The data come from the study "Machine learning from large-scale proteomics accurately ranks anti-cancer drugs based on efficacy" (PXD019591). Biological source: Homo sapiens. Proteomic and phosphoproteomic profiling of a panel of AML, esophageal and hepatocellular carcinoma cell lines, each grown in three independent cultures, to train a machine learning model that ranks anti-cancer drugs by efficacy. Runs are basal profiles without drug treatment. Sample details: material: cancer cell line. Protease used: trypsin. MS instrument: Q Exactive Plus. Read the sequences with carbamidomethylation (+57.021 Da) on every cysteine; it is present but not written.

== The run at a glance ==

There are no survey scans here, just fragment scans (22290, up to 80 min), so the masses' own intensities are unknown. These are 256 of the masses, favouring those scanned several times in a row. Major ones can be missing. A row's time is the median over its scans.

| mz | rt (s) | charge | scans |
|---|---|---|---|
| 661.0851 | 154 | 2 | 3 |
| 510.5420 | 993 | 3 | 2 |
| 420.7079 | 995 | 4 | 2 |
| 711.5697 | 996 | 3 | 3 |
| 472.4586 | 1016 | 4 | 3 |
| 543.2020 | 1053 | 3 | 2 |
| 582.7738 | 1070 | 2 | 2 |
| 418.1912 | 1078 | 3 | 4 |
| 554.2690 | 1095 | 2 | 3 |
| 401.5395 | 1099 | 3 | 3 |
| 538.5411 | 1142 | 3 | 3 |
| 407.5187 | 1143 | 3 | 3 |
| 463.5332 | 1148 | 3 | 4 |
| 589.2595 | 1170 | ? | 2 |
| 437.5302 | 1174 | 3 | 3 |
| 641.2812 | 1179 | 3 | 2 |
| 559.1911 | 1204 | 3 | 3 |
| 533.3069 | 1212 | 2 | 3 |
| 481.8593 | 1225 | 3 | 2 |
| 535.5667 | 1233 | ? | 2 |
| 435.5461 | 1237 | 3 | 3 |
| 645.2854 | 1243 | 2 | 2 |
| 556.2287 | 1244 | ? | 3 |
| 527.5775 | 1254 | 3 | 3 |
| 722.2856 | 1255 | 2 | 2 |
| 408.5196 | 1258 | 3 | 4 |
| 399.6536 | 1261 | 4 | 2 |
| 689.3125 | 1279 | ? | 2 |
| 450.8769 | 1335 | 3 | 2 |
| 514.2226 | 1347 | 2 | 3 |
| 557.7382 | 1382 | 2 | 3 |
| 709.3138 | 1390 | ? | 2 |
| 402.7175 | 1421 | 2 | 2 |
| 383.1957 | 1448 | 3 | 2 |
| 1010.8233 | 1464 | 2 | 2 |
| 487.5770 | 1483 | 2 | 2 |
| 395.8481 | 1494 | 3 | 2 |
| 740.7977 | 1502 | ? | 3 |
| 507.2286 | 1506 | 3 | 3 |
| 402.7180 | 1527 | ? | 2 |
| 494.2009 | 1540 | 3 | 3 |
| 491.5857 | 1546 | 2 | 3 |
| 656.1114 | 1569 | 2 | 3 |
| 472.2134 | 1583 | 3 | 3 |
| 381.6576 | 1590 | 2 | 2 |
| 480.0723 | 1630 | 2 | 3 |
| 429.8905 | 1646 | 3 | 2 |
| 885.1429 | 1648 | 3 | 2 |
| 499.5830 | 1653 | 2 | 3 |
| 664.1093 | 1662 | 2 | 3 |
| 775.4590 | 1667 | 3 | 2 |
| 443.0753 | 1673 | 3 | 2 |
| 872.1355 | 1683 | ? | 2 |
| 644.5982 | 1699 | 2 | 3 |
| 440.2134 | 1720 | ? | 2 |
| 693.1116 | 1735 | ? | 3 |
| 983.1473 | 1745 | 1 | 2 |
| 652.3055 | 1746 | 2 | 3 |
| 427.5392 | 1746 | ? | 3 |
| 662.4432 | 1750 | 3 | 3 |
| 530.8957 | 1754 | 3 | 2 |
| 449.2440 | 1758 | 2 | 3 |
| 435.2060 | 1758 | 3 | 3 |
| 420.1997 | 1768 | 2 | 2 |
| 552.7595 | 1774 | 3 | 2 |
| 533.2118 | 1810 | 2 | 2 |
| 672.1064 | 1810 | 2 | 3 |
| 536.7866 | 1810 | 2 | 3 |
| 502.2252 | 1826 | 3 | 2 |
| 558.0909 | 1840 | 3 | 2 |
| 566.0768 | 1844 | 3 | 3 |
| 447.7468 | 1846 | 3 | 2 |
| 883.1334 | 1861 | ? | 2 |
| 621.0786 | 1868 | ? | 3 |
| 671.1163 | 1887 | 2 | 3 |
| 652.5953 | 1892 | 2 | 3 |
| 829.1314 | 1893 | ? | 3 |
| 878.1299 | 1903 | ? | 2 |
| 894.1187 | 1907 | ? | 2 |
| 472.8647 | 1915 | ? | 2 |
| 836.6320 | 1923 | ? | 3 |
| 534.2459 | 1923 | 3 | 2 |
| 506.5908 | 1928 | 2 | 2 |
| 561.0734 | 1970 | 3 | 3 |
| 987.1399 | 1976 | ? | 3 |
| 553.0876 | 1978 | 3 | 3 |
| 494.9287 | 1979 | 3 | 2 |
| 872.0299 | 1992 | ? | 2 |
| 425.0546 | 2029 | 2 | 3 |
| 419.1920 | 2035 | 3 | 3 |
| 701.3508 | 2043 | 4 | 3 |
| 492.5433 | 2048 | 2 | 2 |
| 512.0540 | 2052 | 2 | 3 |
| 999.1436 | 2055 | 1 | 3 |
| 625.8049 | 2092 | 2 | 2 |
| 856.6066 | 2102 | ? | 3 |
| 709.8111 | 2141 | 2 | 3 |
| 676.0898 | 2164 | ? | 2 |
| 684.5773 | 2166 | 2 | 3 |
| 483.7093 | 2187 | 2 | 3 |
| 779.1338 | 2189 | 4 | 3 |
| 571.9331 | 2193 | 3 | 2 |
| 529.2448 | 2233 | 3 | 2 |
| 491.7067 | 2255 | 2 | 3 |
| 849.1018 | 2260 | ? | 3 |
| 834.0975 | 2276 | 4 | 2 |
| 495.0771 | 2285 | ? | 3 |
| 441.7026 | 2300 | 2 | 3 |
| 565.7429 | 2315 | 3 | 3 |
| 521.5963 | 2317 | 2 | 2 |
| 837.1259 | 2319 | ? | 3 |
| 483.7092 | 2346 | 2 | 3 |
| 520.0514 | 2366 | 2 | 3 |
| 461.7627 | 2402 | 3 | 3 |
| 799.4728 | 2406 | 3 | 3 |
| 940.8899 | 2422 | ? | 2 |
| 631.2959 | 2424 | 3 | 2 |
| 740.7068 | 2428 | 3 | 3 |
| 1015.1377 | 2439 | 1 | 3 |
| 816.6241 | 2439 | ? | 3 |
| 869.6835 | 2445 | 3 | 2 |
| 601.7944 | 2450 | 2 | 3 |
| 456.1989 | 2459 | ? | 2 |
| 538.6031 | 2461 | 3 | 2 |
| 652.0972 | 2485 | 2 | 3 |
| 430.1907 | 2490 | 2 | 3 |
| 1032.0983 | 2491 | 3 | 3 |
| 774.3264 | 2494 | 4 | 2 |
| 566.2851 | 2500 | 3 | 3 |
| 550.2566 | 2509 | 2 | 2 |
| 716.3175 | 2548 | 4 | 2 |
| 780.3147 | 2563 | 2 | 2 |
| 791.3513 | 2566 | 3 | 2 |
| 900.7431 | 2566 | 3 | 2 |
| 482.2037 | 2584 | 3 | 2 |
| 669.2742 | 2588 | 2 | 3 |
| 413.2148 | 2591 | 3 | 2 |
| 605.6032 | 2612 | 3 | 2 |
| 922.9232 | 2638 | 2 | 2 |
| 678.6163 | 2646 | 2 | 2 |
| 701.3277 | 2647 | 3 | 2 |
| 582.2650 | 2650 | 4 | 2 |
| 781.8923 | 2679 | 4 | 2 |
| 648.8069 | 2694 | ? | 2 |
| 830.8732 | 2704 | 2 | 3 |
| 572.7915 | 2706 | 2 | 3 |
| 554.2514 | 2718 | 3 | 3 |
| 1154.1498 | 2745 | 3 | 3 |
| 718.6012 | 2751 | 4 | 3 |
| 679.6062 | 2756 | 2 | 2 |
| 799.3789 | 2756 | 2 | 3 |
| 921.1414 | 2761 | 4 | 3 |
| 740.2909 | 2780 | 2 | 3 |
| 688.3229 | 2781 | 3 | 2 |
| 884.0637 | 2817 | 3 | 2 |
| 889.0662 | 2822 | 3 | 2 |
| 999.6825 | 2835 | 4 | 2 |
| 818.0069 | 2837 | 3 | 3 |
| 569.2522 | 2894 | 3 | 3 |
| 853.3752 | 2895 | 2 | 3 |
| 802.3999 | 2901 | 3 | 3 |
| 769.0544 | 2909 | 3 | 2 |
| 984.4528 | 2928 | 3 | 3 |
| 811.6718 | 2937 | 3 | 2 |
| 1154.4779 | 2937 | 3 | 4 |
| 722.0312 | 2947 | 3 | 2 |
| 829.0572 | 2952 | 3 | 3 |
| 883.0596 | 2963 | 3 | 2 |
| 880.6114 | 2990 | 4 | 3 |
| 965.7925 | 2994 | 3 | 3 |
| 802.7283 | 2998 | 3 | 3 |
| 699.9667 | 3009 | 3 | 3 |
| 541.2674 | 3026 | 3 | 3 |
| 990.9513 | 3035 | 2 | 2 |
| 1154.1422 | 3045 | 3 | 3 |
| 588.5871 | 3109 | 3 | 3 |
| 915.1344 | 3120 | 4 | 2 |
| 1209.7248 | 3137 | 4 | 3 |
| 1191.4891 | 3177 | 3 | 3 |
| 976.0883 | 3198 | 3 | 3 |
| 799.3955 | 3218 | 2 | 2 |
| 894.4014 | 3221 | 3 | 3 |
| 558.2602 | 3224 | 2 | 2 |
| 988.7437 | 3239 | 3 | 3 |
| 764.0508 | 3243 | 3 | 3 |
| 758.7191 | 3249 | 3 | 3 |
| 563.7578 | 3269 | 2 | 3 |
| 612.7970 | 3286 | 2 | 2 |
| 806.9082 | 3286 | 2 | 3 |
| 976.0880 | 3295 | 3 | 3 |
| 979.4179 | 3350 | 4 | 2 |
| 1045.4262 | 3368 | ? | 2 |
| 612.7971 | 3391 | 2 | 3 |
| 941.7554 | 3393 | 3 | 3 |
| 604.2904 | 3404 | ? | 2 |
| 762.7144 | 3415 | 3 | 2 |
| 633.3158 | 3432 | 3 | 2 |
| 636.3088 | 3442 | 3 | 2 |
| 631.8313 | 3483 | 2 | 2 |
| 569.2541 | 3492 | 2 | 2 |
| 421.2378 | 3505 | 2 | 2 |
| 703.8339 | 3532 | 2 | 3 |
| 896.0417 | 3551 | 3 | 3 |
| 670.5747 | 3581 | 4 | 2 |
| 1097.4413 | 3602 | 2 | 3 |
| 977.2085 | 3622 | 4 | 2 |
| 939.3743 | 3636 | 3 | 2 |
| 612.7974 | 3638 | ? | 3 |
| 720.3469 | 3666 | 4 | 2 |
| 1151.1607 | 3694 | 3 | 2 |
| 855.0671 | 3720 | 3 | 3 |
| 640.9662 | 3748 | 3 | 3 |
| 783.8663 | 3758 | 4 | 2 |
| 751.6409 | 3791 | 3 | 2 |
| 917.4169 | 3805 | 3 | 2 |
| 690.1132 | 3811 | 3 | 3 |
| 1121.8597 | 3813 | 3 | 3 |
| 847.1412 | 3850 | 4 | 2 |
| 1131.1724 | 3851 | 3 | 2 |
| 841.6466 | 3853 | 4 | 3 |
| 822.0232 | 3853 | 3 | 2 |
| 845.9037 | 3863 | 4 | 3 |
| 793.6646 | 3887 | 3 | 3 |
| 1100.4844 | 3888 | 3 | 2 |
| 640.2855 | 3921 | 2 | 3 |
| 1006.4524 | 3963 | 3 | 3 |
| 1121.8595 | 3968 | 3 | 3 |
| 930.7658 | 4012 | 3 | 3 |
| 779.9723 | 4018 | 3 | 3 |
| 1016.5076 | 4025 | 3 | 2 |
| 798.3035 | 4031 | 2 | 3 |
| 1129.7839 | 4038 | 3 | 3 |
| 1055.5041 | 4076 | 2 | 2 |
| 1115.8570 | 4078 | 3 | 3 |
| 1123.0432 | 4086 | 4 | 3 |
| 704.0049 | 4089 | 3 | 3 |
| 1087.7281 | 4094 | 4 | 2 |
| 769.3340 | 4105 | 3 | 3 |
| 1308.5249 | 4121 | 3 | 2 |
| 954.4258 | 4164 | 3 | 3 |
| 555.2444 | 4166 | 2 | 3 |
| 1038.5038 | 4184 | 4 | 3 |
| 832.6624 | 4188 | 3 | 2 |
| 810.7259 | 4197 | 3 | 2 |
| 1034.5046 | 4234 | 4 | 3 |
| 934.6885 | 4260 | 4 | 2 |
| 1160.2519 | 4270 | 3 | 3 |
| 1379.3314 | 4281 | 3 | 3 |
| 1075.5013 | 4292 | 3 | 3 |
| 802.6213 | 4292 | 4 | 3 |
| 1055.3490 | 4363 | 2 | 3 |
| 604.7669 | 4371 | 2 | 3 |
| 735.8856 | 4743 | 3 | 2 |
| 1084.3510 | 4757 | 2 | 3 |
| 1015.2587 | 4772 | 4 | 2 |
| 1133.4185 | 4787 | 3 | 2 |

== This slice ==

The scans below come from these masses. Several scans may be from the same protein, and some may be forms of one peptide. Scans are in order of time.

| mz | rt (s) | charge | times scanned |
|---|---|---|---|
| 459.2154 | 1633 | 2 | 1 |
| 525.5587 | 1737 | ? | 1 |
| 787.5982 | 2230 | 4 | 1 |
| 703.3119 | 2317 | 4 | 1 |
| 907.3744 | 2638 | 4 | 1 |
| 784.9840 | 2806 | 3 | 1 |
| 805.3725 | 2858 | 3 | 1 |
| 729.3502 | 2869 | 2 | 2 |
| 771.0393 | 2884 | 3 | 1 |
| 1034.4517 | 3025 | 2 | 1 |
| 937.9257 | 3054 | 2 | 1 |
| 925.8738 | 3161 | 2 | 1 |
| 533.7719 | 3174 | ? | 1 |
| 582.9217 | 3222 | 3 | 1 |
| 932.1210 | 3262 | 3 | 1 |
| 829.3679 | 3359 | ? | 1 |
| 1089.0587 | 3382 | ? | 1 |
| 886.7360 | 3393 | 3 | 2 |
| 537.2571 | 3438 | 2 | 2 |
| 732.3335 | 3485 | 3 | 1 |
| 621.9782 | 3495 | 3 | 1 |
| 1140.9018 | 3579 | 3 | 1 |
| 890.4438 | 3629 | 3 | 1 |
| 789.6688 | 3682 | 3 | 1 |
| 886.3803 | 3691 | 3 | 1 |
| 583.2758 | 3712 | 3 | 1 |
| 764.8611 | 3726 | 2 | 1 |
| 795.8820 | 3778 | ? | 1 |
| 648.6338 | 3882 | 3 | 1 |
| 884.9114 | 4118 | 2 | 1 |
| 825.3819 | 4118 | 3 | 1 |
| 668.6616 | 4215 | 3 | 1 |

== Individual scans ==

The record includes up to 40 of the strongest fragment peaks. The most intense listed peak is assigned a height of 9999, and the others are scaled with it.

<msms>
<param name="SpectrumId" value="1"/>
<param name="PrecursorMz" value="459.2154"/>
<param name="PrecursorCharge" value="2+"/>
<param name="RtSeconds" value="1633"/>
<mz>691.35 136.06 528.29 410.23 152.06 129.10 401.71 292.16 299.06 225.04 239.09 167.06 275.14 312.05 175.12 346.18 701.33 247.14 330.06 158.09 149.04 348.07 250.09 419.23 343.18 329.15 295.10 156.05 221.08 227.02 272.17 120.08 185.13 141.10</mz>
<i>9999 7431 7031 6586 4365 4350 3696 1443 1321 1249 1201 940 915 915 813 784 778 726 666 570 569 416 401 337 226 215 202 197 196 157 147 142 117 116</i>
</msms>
Identified fragments: y1-17 at 158.09; y1 at 175.12; b2-17 at 275.14; b2 at 292.16; y3-17 at 329.15; y3 at 346.18; precursor-98(2+) at 410.23; y5-98 at 528.29; y6-98 at 691.35
Possible peptides:
#1 KYS(ph)LNGR (0.98)

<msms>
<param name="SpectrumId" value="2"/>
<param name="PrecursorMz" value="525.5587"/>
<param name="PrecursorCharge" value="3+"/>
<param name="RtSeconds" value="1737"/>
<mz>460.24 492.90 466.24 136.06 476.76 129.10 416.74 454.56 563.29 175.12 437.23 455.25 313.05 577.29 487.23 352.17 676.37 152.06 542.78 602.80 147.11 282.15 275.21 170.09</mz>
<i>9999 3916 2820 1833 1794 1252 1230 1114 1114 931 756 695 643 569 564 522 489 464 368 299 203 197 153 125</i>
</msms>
Identified fragments: y1 at 175.12; y4(2+) at 282.15; y6(2+) at 416.74; y3 at 466.24; precursor-98(3+) at 492.90; y8(2+) at 542.78; y4 at 563.29; y9-98(2+) at 577.29; y5 at 676.37
Possible peptides:
#1 S(ph)RS(ph)HDRLPYQR (0.99)

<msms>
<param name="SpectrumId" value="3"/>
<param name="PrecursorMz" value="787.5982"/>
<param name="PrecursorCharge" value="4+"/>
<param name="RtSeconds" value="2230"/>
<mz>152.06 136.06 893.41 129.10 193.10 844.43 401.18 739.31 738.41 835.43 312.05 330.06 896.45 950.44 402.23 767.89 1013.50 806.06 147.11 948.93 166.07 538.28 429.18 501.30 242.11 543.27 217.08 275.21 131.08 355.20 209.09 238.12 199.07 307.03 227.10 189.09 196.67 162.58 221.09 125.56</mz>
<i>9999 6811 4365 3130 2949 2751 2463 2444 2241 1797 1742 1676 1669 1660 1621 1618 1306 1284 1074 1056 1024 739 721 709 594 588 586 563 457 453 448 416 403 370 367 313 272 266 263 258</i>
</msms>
Identified fragments: y1-18 at 129.10; a2 at 131.08; y1 at 147.11; b3-18 at 242.11; y2 at 275.21; y4 at 501.30; y9(2+) at 538.28; y14(2+) at 767.89; y17(2+) at 896.45; y19(2+) at 1013.50
Possible peptides:
#1 ASTNNES(ph)SNHSFGSLGSLSDKESETPEKK (0.30)
#2 ASTNNESS(ph)NHSFGSLGSLSDKESETPEKK (0.25)
#3 AS(ph)TNNESSNHSFGSLGSLSDKESETPEKK (0.20)
#4 AST(ph)NNESSNHSFGSLGSLSDKESETPEKK (0.10)
#5 anything else (0.15)

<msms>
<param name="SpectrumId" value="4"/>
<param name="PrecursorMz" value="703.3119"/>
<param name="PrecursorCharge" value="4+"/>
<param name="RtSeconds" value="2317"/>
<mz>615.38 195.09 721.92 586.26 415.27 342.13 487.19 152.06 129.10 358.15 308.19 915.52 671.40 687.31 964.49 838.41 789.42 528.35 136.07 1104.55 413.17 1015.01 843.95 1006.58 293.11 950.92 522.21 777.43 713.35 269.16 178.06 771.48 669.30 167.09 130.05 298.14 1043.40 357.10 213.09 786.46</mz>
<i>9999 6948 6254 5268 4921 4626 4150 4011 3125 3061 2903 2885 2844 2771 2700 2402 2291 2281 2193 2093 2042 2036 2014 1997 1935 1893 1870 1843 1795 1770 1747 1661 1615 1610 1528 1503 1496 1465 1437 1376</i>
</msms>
Identified fragments: y1-18 at 129.10; a2 at 167.09; b2 at 195.09; internal YE at 293.11; y6-98(2+) at 308.19; b3 at 358.15; y4-98 at 415.27; b4 at 487.19; b10-98(2+) at 522.21; y5-98 at 528.35; b5 at 586.26; y6-98 at 615.38; b6-18 at 669.30; y14-98(2+) at 671.40; b6 at 687.31; y6 at 713.35; y15-98(2+) at 721.92; y8-98 at 771.48; y17-98(2+) at 843.95; y10-98 at 915.52; b19-98(2+) at 950.92; b10-98 at 1043.40
Possible peptides:
#1 GHYEVTGS(ph)DDETGKLQGSGVSLAS(ph)KK (0.95)

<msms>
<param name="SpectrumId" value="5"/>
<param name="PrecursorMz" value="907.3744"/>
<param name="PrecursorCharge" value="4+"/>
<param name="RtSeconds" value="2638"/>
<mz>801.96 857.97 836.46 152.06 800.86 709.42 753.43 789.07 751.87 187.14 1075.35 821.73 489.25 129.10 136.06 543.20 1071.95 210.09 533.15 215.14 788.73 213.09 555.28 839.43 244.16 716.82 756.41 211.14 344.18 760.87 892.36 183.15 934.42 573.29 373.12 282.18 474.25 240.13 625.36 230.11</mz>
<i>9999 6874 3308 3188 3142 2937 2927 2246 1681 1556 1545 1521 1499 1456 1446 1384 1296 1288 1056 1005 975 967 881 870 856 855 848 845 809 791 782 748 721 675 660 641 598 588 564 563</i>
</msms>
Identified fragments: y1-18 at 129.10; a2 at 187.14; b2 at 215.14; internal APA at 240.13; internal PLA at 282.18; b3 at 344.18; internal PDC at 373.12; internal PAPAH at 474.25; y4 at 489.25; internal PDCC at 533.15; internal PSDQD at 543.20; b5-18 at 555.28; b5 at 573.29; y13-98(2+) at 716.82; y15-98(2+) at 800.86; b8-18 at 836.46; y20-98(2+) at 1071.95
Possible peptides:
#1 TLETQPLAPDCCPSDQDPAPAHPS(ph)PHAS(ph)PMNK (0.55)
#2 anything else (0.45)

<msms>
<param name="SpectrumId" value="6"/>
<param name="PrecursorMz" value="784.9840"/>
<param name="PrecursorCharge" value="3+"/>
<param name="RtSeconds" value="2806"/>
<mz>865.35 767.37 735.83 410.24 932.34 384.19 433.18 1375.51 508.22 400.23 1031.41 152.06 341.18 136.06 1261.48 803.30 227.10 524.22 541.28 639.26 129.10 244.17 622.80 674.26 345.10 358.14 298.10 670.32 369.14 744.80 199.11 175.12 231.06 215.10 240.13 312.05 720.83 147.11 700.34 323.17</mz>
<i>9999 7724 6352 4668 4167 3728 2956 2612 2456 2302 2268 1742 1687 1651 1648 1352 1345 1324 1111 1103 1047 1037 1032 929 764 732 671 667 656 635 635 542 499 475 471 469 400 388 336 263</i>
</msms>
Identified fragments: y1-18 at 129.10; y1 at 147.11; internal PE-28 at 199.11; internal VD at 215.10; internal PE at 227.10; internal DD at 231.06; b2-18 at 240.13; y2 at 244.17; internal DDN at 345.10; internal PEM at 358.14; y7-98(2+) at 384.19; y4-98 at 410.24; y7(2+) at 433.18; y4 at 508.22; y5-98 at 541.28; y5 at 639.26; y6-98 at 670.32; b6 at 674.26; b13(2+) at 744.80; y7-98 at 767.37; b7 at 803.30; y7 at 865.35; b8 at 932.34; b9 at 1031.41; b11 at 1261.48; b12 at 1375.51
Possible peptides:
#1 KEADDDEEVDDNIPEMPS(ph)PK (0.99)

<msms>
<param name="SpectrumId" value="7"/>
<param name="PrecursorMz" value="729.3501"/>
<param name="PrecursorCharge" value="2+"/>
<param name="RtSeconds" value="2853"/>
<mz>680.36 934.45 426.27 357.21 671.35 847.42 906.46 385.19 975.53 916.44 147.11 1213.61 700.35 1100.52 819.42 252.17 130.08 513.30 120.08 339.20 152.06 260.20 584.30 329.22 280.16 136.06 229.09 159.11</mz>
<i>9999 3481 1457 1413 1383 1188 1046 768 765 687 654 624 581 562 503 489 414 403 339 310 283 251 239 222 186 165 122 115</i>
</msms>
Identified fragments: imm(F) at 120.08; y1-17 at 130.08; y1 at 147.11; b2 at 229.09; y2 at 260.20; y3-98 at 329.22; b3 at 385.19; y4-98 at 426.27; y5-98 at 513.30; precursor-98(2+) at 680.36; b6 at 700.35; a7 at 819.42; b7 at 847.42; a8 at 906.46; b8-18 at 916.44; b8 at 934.45; y9-98 at 975.53; b10-98 at 1100.52; b11-98 at 1213.61
Possible peptides:
#1 NNRPAFFSPS(ph)LK (0.98)

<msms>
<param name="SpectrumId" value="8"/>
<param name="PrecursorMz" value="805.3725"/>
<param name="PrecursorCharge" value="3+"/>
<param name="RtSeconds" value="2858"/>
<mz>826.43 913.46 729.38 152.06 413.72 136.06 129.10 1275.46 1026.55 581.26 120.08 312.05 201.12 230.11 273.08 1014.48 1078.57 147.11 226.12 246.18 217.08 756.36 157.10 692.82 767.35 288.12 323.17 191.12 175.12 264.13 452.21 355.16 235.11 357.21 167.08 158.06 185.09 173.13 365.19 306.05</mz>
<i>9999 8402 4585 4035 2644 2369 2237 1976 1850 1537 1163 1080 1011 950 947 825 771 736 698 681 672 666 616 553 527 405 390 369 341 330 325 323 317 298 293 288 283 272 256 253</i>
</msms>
Identified fragments: imm(F) at 120.08; y1-18 at 129.10; y1 at 147.11; internal SP-28 at 157.10; internal SP-18 at 167.08; internal IS-28 at 173.13; internal SP at 185.09; a2 at 191.12; internal IS at 201.12; internal TD at 217.08; internal PQ at 226.12; y2 at 246.18; internal PPQ at 323.17; internal PQE at 355.16; y3-18 at 357.21; y6(2+) at 365.19; y7(2+) at 413.72; internal PPQE at 452.21; internal PPQEE at 581.26; y6 at 729.38; y7 at 826.43; y8 at 913.46; y9 at 1026.55
Possible peptides:
#1 AFKTES(ph)GEETDLISPPQEEVK (0.45)
#2 AFKT(ph)ESGEETDLISPPQEEVK (0.25)
#3 AFKTESGEET(ph)DLISPPQEEVK (0.20)

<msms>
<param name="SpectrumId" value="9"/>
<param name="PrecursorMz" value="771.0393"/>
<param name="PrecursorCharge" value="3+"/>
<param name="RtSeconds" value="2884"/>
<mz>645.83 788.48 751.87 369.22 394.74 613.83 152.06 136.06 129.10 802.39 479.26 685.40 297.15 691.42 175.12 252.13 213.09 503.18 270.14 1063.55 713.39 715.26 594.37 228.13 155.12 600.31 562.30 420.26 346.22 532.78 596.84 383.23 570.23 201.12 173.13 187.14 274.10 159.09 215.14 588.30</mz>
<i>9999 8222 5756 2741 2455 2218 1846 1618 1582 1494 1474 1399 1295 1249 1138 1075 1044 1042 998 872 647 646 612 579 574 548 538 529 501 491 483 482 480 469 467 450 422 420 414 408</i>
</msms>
Identified fragments: a2 at 173.13; y1 at 175.12; internal LT-28 at 187.14; b2 at 201.12; internal PD at 213.09; internal LT at 215.14; internal LN at 228.13; b3-98 at 270.14; y6(2+) at 346.22; y3 at 369.22; b4-98 at 383.23; y7(2+) at 394.74; internal PPPK at 420.26; internal PEM(ox)E at 503.18; y9(2+) at 532.78; y10-18(2+) at 588.30; y5 at 594.37; y11-64(2+) at 613.83; y11(2+) at 645.83; y6 at 691.42; internal PDPEM(ox)E at 715.26; y13(2+) at 751.87; y7 at 788.48; y14(2+) at 802.39
Possible peptides:
#1 LSS(ph)LNLTPDPEM(ox)EPPPKPPR (0.85)
#2 LS(ph)SLNLTPDPEM(ox)EPPPKPPR (0.05)
#3 LSSLNLT(ph)PDPEM(ox)EPPPKPPR (0.05)

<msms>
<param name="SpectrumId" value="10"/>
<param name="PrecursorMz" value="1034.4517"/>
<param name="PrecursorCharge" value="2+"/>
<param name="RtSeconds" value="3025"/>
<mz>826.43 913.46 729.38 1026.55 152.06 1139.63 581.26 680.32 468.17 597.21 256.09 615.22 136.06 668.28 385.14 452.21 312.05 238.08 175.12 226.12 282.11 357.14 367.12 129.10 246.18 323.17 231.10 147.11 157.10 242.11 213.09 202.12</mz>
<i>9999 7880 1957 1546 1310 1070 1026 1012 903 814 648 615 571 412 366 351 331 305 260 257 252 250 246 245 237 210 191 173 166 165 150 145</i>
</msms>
Identified fragments: y1-18 at 129.10; y1 at 147.11; b2-18 at 213.09; internal PQ at 226.12; b2 at 231.10; y2 at 246.18; internal PPQ at 323.17; b4-98 at 357.14; internal PPQE at 452.21; internal PPQEE at 581.26; b6-98 at 615.22; internal PPQEEV at 680.32; y6 at 729.38; y7 at 826.43; y8 at 913.46; y9 at 1026.55; y10 at 1139.63
Possible peptides:
#1 TES(ph)GEETDLISPPQEEVK (0.70)
#2 TESGEET(ph)DLISPPQEEVK (0.20)
#3 T(ph)ESGEETDLISPPQEEVK (0.05)

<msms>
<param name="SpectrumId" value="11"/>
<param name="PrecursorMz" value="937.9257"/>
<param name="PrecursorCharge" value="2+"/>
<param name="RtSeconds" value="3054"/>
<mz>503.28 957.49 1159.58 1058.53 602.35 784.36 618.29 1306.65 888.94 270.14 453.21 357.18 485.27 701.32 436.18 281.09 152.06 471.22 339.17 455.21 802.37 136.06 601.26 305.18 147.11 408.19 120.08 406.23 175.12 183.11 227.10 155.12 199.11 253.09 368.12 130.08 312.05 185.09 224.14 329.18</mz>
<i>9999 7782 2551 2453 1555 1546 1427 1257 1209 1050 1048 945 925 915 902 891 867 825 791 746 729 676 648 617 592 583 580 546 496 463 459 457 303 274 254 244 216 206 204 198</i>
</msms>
Identified fragments: imm(F) at 120.08; y1-17 at 130.08; y1 at 147.11; b2-98 at 183.11; internal TP at 199.11; internal PE at 227.10; a2 at 253.09; b3-98 at 270.14; b2 at 281.09; y3 at 305.18; b4-98 at 357.18; b3 at 368.12; y4 at 406.23; internal SSNF at 436.18; internal PEEV at 455.21; b5-98 at 471.22; y5-18 at 485.27; y5 at 503.28; y6 at 602.35; b6-98 at 618.29; precursor-98(2+) at 888.94; y9 at 957.49; y10 at 1058.53; y11 at 1159.58; y12 at 1306.65
Possible peptides:
#1 S(ph)LSSNFTTPEEVPTGTK (0.90)
#2 SLS(ph)SNFTTPEEVPTGTK (0.05)

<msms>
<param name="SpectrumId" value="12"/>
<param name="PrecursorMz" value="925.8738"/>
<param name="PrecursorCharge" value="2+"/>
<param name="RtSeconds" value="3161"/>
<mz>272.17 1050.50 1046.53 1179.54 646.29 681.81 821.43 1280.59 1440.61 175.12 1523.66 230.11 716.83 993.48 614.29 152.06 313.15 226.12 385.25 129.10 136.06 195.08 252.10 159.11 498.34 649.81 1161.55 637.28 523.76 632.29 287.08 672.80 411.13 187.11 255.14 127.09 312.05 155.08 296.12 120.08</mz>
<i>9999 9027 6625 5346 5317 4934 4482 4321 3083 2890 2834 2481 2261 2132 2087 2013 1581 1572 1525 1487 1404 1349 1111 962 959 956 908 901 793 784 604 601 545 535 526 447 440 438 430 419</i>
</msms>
Identified fragments: y1 at 175.12; b2 at 230.11; y2-17 at 255.14; y2 at 272.17; b3-98 at 313.15; y3 at 385.25; b3 at 411.13; y4 at 498.34; y6 at 821.43; y8 at 993.48; y9 at 1050.50; y10 at 1179.54; y11 at 1280.59; y12 at 1440.61; y13-98 at 1523.66
Possible peptides:
#1 TQT(ph)CTEGGDYCLIPR (0.98)

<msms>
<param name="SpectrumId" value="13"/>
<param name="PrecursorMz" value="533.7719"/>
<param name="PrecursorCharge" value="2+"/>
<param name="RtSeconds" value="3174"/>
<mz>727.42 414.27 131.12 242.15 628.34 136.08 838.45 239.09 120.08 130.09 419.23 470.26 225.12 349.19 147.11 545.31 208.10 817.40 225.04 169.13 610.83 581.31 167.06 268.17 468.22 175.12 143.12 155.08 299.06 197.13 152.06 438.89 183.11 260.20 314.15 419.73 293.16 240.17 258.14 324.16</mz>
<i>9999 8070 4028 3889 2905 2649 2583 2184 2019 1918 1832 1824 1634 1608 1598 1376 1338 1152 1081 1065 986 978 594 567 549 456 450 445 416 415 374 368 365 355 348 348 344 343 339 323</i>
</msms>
Identified fragments: y1-17 at 130.09; y1 at 147.11; internal PG at 155.08; b2-17 at 225.12; b2 at 242.15; y2 at 260.20; internal PGI at 268.17; y4 at 414.27; y8-18(2+) at 468.22; y5 at 545.31; y6-98 at 628.34; y7-98 at 727.42
Possible peptides:
#1 LQVT(ph)MPGIK (0.99)

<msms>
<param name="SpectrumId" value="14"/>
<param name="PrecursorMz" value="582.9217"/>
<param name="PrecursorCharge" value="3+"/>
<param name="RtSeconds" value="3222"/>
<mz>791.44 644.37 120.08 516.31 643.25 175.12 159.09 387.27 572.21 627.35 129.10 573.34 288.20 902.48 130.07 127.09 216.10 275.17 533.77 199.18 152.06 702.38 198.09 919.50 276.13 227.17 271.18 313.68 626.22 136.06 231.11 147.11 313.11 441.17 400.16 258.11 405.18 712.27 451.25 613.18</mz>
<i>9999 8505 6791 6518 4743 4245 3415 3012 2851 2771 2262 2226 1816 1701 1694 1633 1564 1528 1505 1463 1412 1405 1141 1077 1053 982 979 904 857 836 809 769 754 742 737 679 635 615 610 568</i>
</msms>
Identified fragments: imm(F) at 120.08; y1 at 175.12; internal SQ-18 at 198.09; internal SQ at 216.10; internal QE at 258.11; y2-17 at 271.18; internal QF at 276.13; y2 at 288.20; y5-18(2+) at 313.68; y3 at 387.27; b4-98 at 400.16; internal FQE at 405.18; y7-18(2+) at 451.25; y4 at 516.31; b6-98 at 572.21; y5-17 at 627.35; b7-98 at 643.25; y5 at 644.37; y6 at 791.44; y7-17 at 902.48; y7 at 919.50
Possible peptides:
#1 AMS(ph)QDGASQFQEVIR (0.98)

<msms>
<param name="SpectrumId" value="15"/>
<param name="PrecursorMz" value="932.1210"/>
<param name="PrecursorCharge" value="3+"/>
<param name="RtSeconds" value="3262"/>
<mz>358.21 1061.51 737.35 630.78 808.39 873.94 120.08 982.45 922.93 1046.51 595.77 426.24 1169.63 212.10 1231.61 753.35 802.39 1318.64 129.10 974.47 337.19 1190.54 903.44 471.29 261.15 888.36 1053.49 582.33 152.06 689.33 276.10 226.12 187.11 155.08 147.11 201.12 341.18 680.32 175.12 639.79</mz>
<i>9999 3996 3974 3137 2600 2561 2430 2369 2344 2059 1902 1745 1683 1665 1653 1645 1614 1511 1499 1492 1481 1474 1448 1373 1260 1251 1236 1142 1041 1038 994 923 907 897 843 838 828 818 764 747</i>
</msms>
Identified fragments: y1-18 at 129.10; y1 at 147.11; internal PG at 155.08; internal VS at 187.11; a2 at 201.12; internal PN at 212.10; y2 at 261.15; y3-17 at 341.18; y3 at 358.21; y4 at 471.29; b12-18(2+) at 630.78; b12(2+) at 639.79; b13-18(2+) at 680.32; b13(2+) at 689.33; y7 at 802.39; y8 at 903.44; y9 at 974.47; y10 at 1061.51; y12 at 1231.61; y13 at 1318.64
Possible peptides:
#1 EVSSRPST(ph)PGLSVVSGISATSEDIPNK (0.30)
#2 EVSSRPS(ph)TPGLSVVSGISATSEDIPNK (0.20)
#3 EVSS(ph)RPSTPGLSVVSGISATSEDIPNK (0.20)
#4 EVS(ph)SRPSTPGLSVVSGISATSEDIPNK (0.15)
#5 anything else (0.15)

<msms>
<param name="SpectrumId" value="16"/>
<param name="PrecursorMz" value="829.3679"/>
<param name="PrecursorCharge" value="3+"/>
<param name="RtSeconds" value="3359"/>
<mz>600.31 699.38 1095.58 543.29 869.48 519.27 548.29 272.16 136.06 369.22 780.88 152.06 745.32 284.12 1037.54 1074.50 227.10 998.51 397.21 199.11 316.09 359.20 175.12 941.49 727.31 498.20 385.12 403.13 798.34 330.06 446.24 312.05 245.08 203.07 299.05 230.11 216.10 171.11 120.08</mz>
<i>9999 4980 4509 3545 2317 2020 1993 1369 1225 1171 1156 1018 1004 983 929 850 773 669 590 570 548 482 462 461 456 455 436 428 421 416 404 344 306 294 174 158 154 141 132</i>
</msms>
Identified fragments: y1 at 175.12; y3 at 359.20; y4 at 446.24; y5 at 543.29; y6 at 600.31
Possible peptides:
#1 EIQS(ph)QQRLESLSET(ph)PGPSSPR (0.20)
#2 EIQS(ph)QQRLESLS(ph)ETPGPSSPR (0.10)
#3 EIQSQQRLES(ph)LSET(ph)PGPSSPR (0.10)
#4 EIQSQQRLESLS(ph)ET(ph)PGPSSPR (0.05)
#5 anything else (0.55)

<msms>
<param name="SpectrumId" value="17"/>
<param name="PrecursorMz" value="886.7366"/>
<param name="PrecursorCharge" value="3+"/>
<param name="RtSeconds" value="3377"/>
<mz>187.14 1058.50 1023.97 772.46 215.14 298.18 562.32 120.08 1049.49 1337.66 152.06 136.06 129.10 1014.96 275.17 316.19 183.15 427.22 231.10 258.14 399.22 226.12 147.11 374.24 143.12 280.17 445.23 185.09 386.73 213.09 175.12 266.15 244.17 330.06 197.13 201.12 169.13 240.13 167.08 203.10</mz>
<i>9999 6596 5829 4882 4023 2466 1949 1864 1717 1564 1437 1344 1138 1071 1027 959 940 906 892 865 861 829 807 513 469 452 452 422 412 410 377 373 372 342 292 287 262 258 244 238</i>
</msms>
Identified fragments: imm(F) at 120.08; y1-18 at 129.10; y1 at 147.11; a2 at 187.14; b2-18 at 197.13; internal IS at 201.12; internal TE-28 at 203.10; internal TE-18 at 213.09; b2 at 215.14; internal TE at 231.10; y2-17 at 258.14; y2 at 275.17; b3-18 at 298.18; b3 at 316.19; y3 at 374.24; y7(2+) at 386.73; internal TPIS at 399.22; b4-18 at 427.22; b4 at 445.23; y5 at 562.32; y7 at 772.46; y19-98(2+) at 1058.50; y12 at 1337.66
Possible peptides:
#1 TLTEPS(ph)VDFNHSDDFTPISTVQK (0.75)
#2 TLTEPSVDFNHSDDFT(ph)PISTVQK (0.10)
#3 anything else (0.15)

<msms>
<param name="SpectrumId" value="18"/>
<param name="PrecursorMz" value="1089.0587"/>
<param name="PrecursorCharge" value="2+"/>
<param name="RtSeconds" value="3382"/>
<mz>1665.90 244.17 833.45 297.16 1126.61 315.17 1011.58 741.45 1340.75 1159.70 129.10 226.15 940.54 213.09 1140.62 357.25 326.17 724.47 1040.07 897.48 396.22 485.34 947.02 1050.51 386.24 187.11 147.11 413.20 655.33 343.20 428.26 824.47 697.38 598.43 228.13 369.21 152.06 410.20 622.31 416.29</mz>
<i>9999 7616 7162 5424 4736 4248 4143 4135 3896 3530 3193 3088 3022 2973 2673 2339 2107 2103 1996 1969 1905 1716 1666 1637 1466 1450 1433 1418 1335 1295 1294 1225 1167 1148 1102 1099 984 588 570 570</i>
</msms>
Identified fragments: y1-18 at 129.10; y1 at 147.11; b2 at 187.11; internal PD at 213.09; internal VGA at 228.13; y2 at 244.17; internal SVGA at 315.17; internal PDL at 326.17; b4 at 343.20; y3 at 357.25; b5-18 at 396.22; internal PDLS at 413.20; y4 at 485.34; y5 at 598.43; internal PDLSLE at 655.33; y7-98 at 724.47; y16-98(2+) at 833.45; y18-98(2+) at 897.48; y9-98 at 940.54; y19-98(2+) at 947.02; y10-98 at 1011.58; precursor-98(2+) at 1040.07; y11-98 at 1140.62; y13-98 at 1340.75; y16-98 at 1665.90
Possible peptides:
#1 VSVGAPDLSLEASEGS(ph)IKLPK (0.90)
#2 VSVGAPDLSLEAS(ph)EGSIKLPK (0.05)

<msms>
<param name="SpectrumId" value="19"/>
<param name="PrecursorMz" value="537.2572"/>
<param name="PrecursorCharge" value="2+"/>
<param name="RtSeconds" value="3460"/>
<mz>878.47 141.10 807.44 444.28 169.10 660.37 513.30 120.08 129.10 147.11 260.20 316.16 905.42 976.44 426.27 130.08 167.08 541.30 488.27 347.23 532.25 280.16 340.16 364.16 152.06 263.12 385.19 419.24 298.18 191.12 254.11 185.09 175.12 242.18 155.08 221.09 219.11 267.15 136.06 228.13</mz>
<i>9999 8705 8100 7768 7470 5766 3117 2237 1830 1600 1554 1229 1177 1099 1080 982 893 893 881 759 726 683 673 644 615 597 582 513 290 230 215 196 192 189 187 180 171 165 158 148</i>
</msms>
Compared with scan 7, the neutral mass is about 384.19 Da lighter. Shared peaks include scan 7's y1 and y2. Shifted by that mass: scan 7's b6 to 316.16 (b3 here).
Identified fragments: imm(F) at 120.08; y1-18 at 129.10; y1-17 at 130.08; a2 at 141.10; y1 at 147.11; internal PS-18 at 167.08; b2 at 169.10; internal PS at 185.09; internal AF-28 at 191.12; internal AF at 219.11; y2-18 at 242.18; y2 at 260.20; internal PSL-18 at 280.16; internal PSL at 298.18; b3 at 316.16; y3 at 347.23; y4-18 at 426.27; y4 at 444.28; precursor-98(2+) at 488.27; y5-98 at 513.30; b5-98 at 532.25; y6-98 at 660.37; y7-98 at 807.44; y8-98 at 878.47; y7 at 905.42; y8 at 976.44
Possible peptides:
#1 PAFFS(ph)PSLK (0.99)

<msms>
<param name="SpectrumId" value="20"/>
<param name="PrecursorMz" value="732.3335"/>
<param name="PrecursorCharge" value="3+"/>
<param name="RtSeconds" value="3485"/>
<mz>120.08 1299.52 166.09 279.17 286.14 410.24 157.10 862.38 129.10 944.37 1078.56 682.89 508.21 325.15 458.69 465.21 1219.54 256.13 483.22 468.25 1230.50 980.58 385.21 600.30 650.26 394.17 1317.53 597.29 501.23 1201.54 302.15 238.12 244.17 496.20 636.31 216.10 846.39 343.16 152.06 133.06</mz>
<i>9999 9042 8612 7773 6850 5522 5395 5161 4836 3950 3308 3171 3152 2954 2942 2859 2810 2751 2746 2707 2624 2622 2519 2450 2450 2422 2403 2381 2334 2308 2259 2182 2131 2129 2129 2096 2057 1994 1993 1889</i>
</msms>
Identified fragments: imm(F) at 120.08; y1 at 166.09; internal ASP-18 at 238.12; internal ASP at 256.13; y2 at 279.17; internal SPGT at 343.16; b5-98 at 496.20; internal PGTSSA at 501.23; b7-98 at 650.26; b9-98 at 846.39; b9 at 944.37; b13-98 at 1219.54; b12 at 1230.50; b13-18 at 1299.52; b13 at 1317.53
Possible peptides:
#1 SMAHS(ph)PGPVSQASPGTSSAVLF (0.80)
#2 S(ph)MAHSPGPVSQASPGTSSAVLF (0.10)

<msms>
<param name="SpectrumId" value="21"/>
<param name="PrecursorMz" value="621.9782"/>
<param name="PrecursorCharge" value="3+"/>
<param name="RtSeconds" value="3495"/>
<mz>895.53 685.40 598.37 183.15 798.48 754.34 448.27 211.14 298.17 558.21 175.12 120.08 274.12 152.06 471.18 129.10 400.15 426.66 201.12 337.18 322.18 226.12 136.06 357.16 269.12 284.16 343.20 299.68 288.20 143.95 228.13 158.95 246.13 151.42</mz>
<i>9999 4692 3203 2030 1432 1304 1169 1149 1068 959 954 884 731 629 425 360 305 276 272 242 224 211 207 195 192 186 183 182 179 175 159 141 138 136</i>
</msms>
Identified fragments: y1 at 175.12; internal PL-28 at 183.15; internal SL at 201.12; internal PL at 211.14; internal PQ at 226.12; internal QV at 228.13; internal TVP at 298.17; y5(2+) at 299.68; y6(2+) at 343.20; b4-98 at 400.15; y8(2+) at 448.27; b5-98 at 471.18; b6-98 at 558.21; y5 at 598.37; y6 at 685.40; y7 at 798.48; y8 at 895.53
Possible peptides:
#1 S(ph)DSQASLTVPLSPQVVR (0.45)
#2 SDS(ph)QASLTVPLSPQVVR (0.35)
#3 SDSQAS(ph)LTVPLSPQVVR (0.10)
#4 SDSQASLT(ph)VPLSPQVVR (0.10)

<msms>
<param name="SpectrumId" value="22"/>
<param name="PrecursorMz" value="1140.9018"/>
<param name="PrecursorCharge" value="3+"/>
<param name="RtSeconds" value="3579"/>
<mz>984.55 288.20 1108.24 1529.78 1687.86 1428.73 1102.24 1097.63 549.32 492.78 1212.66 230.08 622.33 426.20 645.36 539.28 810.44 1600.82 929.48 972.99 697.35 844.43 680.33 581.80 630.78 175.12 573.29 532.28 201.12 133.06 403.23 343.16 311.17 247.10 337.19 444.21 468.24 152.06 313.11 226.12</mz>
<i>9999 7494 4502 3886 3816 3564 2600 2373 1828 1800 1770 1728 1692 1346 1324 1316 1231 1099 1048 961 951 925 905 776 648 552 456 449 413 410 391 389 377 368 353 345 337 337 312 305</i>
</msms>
Identified fragments: y1 at 175.12; a2 at 201.12; y2 at 288.20; y3 at 403.23; y8(2+) at 492.78; y4 at 532.28; y9(2+) at 549.32; b12-18(2+) at 630.78; y5 at 645.36; b13-18(2+) at 680.33; internal PNKIED at 697.35; y15(2+) at 844.43; y17(2+) at 929.48; y18(2+) at 972.99; y8 at 984.55; y9 at 1097.63; precursor-98(3+) at 1108.24; y10 at 1212.66; y12 at 1428.73; y13 at 1529.78; y14 at 1600.82; y15 at 1687.86
Possible peptides:
#1 EVSSRPST(ph)PGLSVVSGISATSEDIPNKIEDLR (0.25)
#2 EVSS(ph)RPSTPGLSVVSGISATSEDIPNKIEDLR (0.20)
#3 EVSSRPS(ph)TPGLSVVSGISATSEDIPNKIEDLR (0.15)
#4 EVS(ph)SRPSTPGLSVVSGISATSEDIPNKIEDLR (0.15)
#5 anything else (0.25)

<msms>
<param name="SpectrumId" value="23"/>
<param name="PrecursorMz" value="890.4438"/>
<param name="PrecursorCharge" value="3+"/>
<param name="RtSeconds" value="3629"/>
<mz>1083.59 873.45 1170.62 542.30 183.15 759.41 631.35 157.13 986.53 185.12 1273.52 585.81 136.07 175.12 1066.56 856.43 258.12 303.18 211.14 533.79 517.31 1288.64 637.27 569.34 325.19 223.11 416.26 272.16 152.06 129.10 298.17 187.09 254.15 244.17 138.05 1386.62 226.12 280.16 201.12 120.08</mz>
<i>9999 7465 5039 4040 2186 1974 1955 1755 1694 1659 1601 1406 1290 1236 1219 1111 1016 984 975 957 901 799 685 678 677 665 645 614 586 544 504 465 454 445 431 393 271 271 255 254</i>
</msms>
Identified fragments: a2 at 157.13; y1 at 175.12; internal PI-28 at 183.15; internal LS at 201.12; internal PI at 211.14; a3 at 244.17; b3-18 at 254.15; b3 at 272.16; internal LSP-18 at 280.16; internal LSP at 298.17; y2 at 303.18; internal PIN at 325.19; y3 at 416.26; y4 at 517.31; y9-17(2+) at 533.79; y9(2+) at 542.30; y10(2+) at 585.81; y5 at 631.35; b11(2+) at 637.27; y6 at 759.41; y7-17 at 856.43; y7 at 873.45; y8 at 986.53; y9-17 at 1066.56; y9 at 1083.59; y10 at 1170.62; b11 at 1273.52; b12-98 at 1288.64; b12 at 1386.62
Possible peptides:
#1 ALSYAS(ph)LDKEDLLSPINQNTLQR (0.90)
#2 ALS(ph)YASLDKEDLLSPINQNTLQR (0.05)

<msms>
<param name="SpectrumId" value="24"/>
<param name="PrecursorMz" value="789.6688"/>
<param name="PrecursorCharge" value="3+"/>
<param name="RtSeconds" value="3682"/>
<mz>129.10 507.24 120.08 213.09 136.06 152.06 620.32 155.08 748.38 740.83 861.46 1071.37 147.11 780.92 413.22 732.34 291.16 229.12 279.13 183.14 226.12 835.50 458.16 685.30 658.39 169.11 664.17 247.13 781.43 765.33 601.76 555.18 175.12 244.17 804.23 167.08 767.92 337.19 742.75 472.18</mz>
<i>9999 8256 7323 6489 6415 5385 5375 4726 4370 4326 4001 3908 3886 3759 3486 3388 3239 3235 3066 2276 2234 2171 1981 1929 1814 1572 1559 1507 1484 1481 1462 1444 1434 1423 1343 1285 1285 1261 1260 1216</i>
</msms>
Identified fragments: imm(F) at 120.08; y1-18 at 129.10; y1 at 147.11; y3 at 291.16; y5 at 507.24; y6 at 620.32; b5 at 664.17; internal PDMNNL at 685.30; y7 at 748.38; b7-18 at 804.23; y8 at 861.46
Possible peptides:
#1 M(ox)S(ph)SFDASLPDMNNLQISEGSK (0.45)
#2 M(ox)SS(ph)FDASLPDMNNLQISEGSK (0.30)
#3 M(ox)SSFDAS(ph)LPDMNNLQISEGSK (0.10)
#4 anything else (0.15)

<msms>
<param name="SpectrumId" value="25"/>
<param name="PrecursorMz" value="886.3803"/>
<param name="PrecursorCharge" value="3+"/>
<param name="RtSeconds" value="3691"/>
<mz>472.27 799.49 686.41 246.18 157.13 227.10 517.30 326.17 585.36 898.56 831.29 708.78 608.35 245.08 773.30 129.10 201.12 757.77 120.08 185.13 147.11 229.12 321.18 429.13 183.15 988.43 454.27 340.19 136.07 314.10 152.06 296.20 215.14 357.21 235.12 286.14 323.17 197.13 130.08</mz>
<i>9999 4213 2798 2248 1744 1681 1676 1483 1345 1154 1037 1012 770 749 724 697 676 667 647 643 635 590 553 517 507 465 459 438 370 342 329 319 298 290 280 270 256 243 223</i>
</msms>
Identified fragments: y1-18 at 129.10; y1-17 at 130.08; y1 at 147.11; a2 at 157.13; b2 at 185.13; internal LT-18 at 197.13; internal SL at 201.12; internal LT at 215.14; internal PE at 227.10; internal EV at 229.12; internal ED at 245.08; y2 at 246.18; internal PEV at 326.17; internal IPE at 340.19; y3-18 at 357.21; b5-98 at 454.27; y4 at 472.27; y5 at 585.36; y6 at 686.41; y7 at 799.49; b15-98(2+) at 831.29; y8 at 898.56
Possible peptides:
#1 ALS(ph)SLHGDDQDS(ph)EDEVLTIPEVK (0.35)
#2 ALSS(ph)LHGDDQDS(ph)EDEVLTIPEVK (0.30)
#3 ALS(ph)S(ph)LHGDDQDSEDEVLTIPEVK (0.20)

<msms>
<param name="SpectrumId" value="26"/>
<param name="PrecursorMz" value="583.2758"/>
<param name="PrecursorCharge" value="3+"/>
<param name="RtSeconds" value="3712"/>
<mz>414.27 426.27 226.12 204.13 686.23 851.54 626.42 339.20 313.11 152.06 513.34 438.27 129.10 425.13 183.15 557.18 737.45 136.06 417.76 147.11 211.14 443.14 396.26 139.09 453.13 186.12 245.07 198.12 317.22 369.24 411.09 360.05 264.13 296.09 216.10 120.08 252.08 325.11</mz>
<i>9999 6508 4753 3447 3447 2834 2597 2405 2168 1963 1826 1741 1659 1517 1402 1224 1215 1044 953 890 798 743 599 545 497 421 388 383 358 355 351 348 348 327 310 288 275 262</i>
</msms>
Identified fragments: y1-18 at 129.10; y1 at 147.11; internal IP-28 at 183.15; y2-18 at 186.12; internal PQ-28 at 198.12; y2 at 204.13; internal IP at 211.14; a2 at 216.10; internal PQ at 226.12; b3-98 at 313.11; y3 at 317.22; internal IPQ at 339.20; y4-18 at 396.26; y4 at 414.27; y8-17(2+) at 417.76; y8(2+) at 426.27; internal PQLV at 438.27; y5 at 513.34; b5-98 at 557.18; y6 at 626.42; b6-98 at 686.23; y7-17 at 737.45; y8 at 851.54
Possible peptides:
#1 NES(ph)EDEIPQLVPIGK (0.99)

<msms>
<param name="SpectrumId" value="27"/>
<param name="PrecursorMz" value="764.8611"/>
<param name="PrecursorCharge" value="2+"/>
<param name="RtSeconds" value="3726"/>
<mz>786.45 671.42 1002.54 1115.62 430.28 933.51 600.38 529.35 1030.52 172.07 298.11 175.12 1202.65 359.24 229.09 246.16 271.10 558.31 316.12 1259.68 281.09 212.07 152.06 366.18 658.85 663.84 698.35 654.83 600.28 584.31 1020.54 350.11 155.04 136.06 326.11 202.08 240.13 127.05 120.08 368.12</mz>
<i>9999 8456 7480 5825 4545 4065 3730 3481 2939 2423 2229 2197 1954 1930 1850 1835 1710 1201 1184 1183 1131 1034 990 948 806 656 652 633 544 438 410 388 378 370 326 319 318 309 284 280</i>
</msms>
Identified fragments: imm(F) at 120.08; b2-17 at 155.04; b2 at 172.07; y1 at 175.12; internal GGS at 202.08; b3-17 at 212.07; b3 at 229.09; y2 at 246.16; internal LS(ph) at 281.09; b4-18 at 298.11; b4 at 316.12; internal SLS(ph)-18 at 350.11; y3 at 359.24; internal SLS(ph) at 368.12; y4 at 430.28; y5 at 529.35; y11-98(2+) at 558.31; y6 at 600.38; y14-98(2+) at 658.85; y7 at 671.42; y8 at 786.45; y9 at 933.51; y10-98 at 1002.54; y11-98 at 1115.62; y12-98 at 1202.65; y13-98 at 1259.68
Possible peptides:
#1 NGGSLS(ph)FDAAVALAR (0.99)

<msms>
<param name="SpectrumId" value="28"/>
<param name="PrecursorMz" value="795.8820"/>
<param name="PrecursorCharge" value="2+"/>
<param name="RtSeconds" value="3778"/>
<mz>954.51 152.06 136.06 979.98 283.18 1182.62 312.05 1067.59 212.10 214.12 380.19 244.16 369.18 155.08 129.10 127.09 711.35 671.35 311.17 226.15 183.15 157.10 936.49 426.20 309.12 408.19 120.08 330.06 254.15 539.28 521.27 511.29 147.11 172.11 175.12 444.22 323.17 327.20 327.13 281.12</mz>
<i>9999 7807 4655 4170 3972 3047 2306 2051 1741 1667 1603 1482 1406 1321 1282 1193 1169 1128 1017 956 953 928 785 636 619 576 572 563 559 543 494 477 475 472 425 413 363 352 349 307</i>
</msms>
Identified fragments: a2 at 127.09; y1-18 at 129.10; y1 at 147.11; b2 at 155.08; internal GV at 157.10; b3 at 212.10; internal VN at 214.12; y2-18 at 226.15; y2 at 244.16; internal PGV at 254.15; a4 at 283.18; b4 at 311.17; internal VNL at 327.20; internal PGVD at 369.18; b5-18 at 408.19; b5 at 426.20; y4-98 at 444.22; a6 at 511.29; b6-18 at 521.27; b6 at 539.28; y6-98 at 671.35; b10 at 936.49; y9-98 at 954.51; y10-98 at 1067.59; y11-98 at 1182.62
Possible peptides:
#1 GPGVDLPSVNLS(ph)MPK (0.98)

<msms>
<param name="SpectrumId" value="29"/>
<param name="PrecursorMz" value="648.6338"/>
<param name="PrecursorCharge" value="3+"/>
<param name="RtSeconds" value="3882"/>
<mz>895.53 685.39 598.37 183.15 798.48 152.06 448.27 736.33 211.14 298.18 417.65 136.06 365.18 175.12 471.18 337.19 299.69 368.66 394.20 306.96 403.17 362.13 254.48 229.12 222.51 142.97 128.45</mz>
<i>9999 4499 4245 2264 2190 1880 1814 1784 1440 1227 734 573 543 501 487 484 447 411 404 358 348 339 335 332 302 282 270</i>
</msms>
Identified fragments: y1 at 175.12; internal PL-28 at 183.15; internal PL at 211.14; internal TVP at 298.18; y5(2+) at 299.69; y8(2+) at 448.27; b5-98 at 471.18; y5 at 598.37; y6 at 685.39; y7 at 798.48; y8 at 895.53
Possible peptides:
#1 S(ph)DSQAS(ph)LTVPLSPQVVR (0.25)
#2 S(ph)DSQASLT(ph)VPLSPQVVR (0.25)
#3 SDS(ph)QAS(ph)LTVPLSPQVVR (0.20)
#4 SDS(ph)QASLT(ph)VPLSPQVVR (0.20)
#5 anything else (0.10)

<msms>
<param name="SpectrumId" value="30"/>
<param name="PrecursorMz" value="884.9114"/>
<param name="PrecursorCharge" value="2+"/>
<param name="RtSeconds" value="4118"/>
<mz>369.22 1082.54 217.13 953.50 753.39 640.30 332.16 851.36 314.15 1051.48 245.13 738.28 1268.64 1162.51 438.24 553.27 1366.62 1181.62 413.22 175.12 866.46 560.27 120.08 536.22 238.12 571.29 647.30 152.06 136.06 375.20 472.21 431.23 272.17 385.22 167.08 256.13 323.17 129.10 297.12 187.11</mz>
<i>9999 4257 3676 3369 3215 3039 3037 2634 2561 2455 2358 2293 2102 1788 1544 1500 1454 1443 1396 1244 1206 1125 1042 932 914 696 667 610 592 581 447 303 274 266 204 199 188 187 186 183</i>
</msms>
Identified fragments: imm(F) at 120.08; y1 at 175.12; internal SV at 187.11; internal PF-28 at 217.13; b3-18 at 238.12; internal PF at 245.13; b3 at 256.13; y2 at 272.17; internal SPF-18 at 314.15; internal SPF at 332.16; y3 at 369.22; internal PFSV at 431.23; y4-98 at 438.24; b5-18 at 472.21; y4 at 536.22; y5-98 at 553.27; internal PFSVE at 560.27; b6-18 at 571.29; y11(2+) at 640.30; internal PFSVES at 647.30; y6 at 738.28; y7-98 at 753.39; y7 at 851.36; y8-98 at 866.46; y9-98 at 953.50; y9 at 1051.48; y10-98 at 1082.54; y10-18 at 1162.51; y11-98 at 1181.62; y12-98 at 1268.64; y12 at 1366.62
Possible peptides:
#1 ASPFSVESLLSDS(ph)PPR (0.99)

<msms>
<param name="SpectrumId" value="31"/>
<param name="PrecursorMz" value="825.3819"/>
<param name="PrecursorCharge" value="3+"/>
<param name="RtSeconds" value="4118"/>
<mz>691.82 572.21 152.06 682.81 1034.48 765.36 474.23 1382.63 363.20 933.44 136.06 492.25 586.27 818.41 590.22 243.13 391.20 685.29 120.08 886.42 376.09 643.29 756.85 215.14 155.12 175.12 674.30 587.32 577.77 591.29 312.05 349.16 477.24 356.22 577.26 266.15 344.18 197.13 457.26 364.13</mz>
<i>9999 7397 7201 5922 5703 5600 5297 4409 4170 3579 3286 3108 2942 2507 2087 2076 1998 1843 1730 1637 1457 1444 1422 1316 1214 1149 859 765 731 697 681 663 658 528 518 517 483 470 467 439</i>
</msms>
Identified fragments: imm(F) at 120.08; y1 at 175.12; internal LT-18 at 197.13; internal LT at 215.14; internal LE at 243.13; internal TLE at 344.18; internal PNH at 349.16; internal LEL at 356.22; b3 at 376.09; b4-98 at 391.20; internal LTLE at 457.26; y4 at 477.24; b5-98 at 492.25; b5-18 at 572.21; y10-17(2+) at 577.77; y10(2+) at 586.27; b5 at 590.22; y5 at 591.29; y11(2+) at 643.29; y12-18(2+) at 682.81; b6-18 at 685.29; y12(2+) at 691.82; y13-17(2+) at 756.85; y13(2+) at 765.36; y7 at 818.41; y15(2+) at 886.42; y8 at 933.44; y9 at 1034.48; y12 at 1382.63
Possible peptides:
#1 (pyro)-QPS(ph)LTLELFPNHTDNLNSSQR (0.99)

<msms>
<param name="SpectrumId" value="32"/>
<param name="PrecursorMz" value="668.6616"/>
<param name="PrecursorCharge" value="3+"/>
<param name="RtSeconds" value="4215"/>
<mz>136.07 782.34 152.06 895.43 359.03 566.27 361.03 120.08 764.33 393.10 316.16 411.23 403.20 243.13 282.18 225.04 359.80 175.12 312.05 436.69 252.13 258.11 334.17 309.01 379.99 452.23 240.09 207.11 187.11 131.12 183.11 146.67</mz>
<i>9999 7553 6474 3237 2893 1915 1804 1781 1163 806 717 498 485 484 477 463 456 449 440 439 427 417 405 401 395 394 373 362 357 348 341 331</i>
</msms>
Identified fragments: imm(F) at 120.08; y1 at 175.12; a2 at 207.11; b3-18 at 316.16; b3 at 334.17; y3 at 403.20; y4 at 566.27; y6-18 at 764.33; y6 at 782.34; y7 at 895.43
Possible peptides:
#1 FSVLELQEYLDTYNNR (0.90)

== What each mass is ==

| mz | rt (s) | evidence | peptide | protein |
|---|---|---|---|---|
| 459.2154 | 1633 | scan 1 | KYS(ph)LNGR | NFATC1 |
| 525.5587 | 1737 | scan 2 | S(ph)RS(ph)HDRLPYQR | CLK3 |
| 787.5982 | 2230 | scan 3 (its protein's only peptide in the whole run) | ASTNNES(ph)SNHSFGSLGSLSDKESETPEKK (site uncertain) | TLK1 (rests on one peptide) |
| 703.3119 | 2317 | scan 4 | GHYEVTGS(ph)DDETGKLQGSGVSLAS(ph)KK | AHNAK |
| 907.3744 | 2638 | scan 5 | TLETQPLAPDCCPSDQDPAPAHPS(ph)PHAS(ph)PMNK (uncertain) | WRAP53, if the peptide is right |
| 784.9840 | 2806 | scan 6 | KEADDDEEVDDNIPEMPS(ph)PK | DNMT1 |
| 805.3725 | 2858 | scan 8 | AFKTES(ph)GEETDLISPPQEEVK (site uncertain) | TGOLN2 |
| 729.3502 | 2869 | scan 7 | NNRPAFFSPS(ph)LK | KIAA0930 |
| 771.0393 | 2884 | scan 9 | LSS(ph)LNLTPDPEM(ox)EPPPKPPR (site uncertain) | MICAL1 |
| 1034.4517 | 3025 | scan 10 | TES(ph)GEETDLISPPQEEVK (site uncertain) | TGOLN2 |
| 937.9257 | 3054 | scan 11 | S(ph)LSSNFTTPEEVPTGTK (site uncertain) | ZKSCAN1 |
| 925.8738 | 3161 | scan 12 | TQT(ph)CTEGGDYCLIPR | ARHGAP30 |
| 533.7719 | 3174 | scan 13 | LQVT(ph)MPGIK | AHNAK |
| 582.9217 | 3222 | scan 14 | AMS(ph)QDGASQFQEVIR | UGP2 |
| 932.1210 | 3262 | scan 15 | EVSSRPST(ph)PGLSVVSGISATSEDIPNK (site uncertain) | GAPVD1 |
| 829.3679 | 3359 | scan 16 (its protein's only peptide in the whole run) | EIQS(ph)QQRLESLSET(ph)PGPSSPR (only a guess) | ARHGEF5, if the peptide is right (rests on one peptide) |
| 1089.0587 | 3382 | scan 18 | VSVGAPDLSLEASEGS(ph)IKLPK (site uncertain) | AHNAK |
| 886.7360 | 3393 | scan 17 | TLTEPS(ph)VDFNHSDDFTPISTVQK (site uncertain) | RICTOR |
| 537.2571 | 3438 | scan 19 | PAFFS(ph)PSLK | KIAA0930 |
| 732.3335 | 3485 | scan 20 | SMAHS(ph)PGPVSQASPGTSSAVLF (site uncertain) | MICAL1 |
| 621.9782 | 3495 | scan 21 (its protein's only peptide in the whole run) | S(ph)DSQASLTVPLSPQVVR (site uncertain) | SMCR8 (rests on one peptide) |
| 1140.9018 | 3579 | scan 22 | EVSSRPST(ph)PGLSVVSGISATSEDIPNKIEDLR (only a guess) | GAPVD1, if the peptide is right |
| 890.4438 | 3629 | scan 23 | ALSYAS(ph)LDKEDLLSPINQNTLQR (site uncertain) | RICTOR |
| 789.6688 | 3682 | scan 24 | M(ox)S(ph)SFDASLPDMNNLQISEGSK (site uncertain) | FRY |
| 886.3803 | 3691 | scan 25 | ALS(ph)SLHGDDQDS(ph)EDEVLTIPEVK (site uncertain) | IGF2R |
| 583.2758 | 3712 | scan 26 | NES(ph)EDEIPQLVPIGK | RSL1D1 |
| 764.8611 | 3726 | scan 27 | NGGSLS(ph)FDAAVALAR | ARHGAP30 |
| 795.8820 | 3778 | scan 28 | GPGVDLPSVNLS(ph)MPK | AHNAK |
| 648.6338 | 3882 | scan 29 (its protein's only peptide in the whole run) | S(ph)DSQAS(ph)LTVPLSPQVVR (site uncertain) | SMCR8 (rests on one peptide) |
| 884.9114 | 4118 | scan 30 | ASPFSVESLLSDS(ph)PPR | UNCX |
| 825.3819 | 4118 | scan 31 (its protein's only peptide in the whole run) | (pyro)-QPS(ph)LTLELFPNHTDNLNSSQR | RALGAPB (rests on one peptide) |
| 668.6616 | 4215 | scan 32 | FSVLELQEYLDTYNNR | FRY |

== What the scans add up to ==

- Scans 4, 13, 18 and 28: 4 peptides of Neuroblast differentiation-associated protein AHNAK (AHNAK, Q09666). These scans cover residues 244-252, 5282-5296, 5385-5405 and 5834-5859 of its 5890 residues.
- Scans 7 and 19: 2 peptides of Uncharacterized protein KIAA0930 (KIAA0930, Q6ICG6). These scans cover residues 297-308 of its 404 residues.
- Scans 8 and 10: 2 peptides of Trans-Golgi network integral membrane protein 2 (TGOLN2, O43493). These scans cover residues 293-313 of its 437 residues.
- Scans 9 and 20: 2 peptides of [F-actin]-monooxygenase MICAL1 (MICAL1, Q8TDZ2). These scans cover residues 613-634 and 816-835 of its 1067 residues.
- Scans 12 and 27: 2 peptides of Rho GTPase-activating protein 30 (ARHGAP30, Q7Z6I6). These scans cover residues 991-1005 and 1018-1032 of its 1101 residues.
- Scans 17 and 23: 2 peptides of Rapamycin-insensitive companion of mTOR (RICTOR, Q6R327). These scans cover residues 1133-1155 and 1383-1405 of its 1708 residues.
- Scans 24 and 32: 2 peptides of Protein furry homolog (FRY, Q5TBA9). These scans cover residues 2573-2593 and 2774-2789 of its 3013 residues.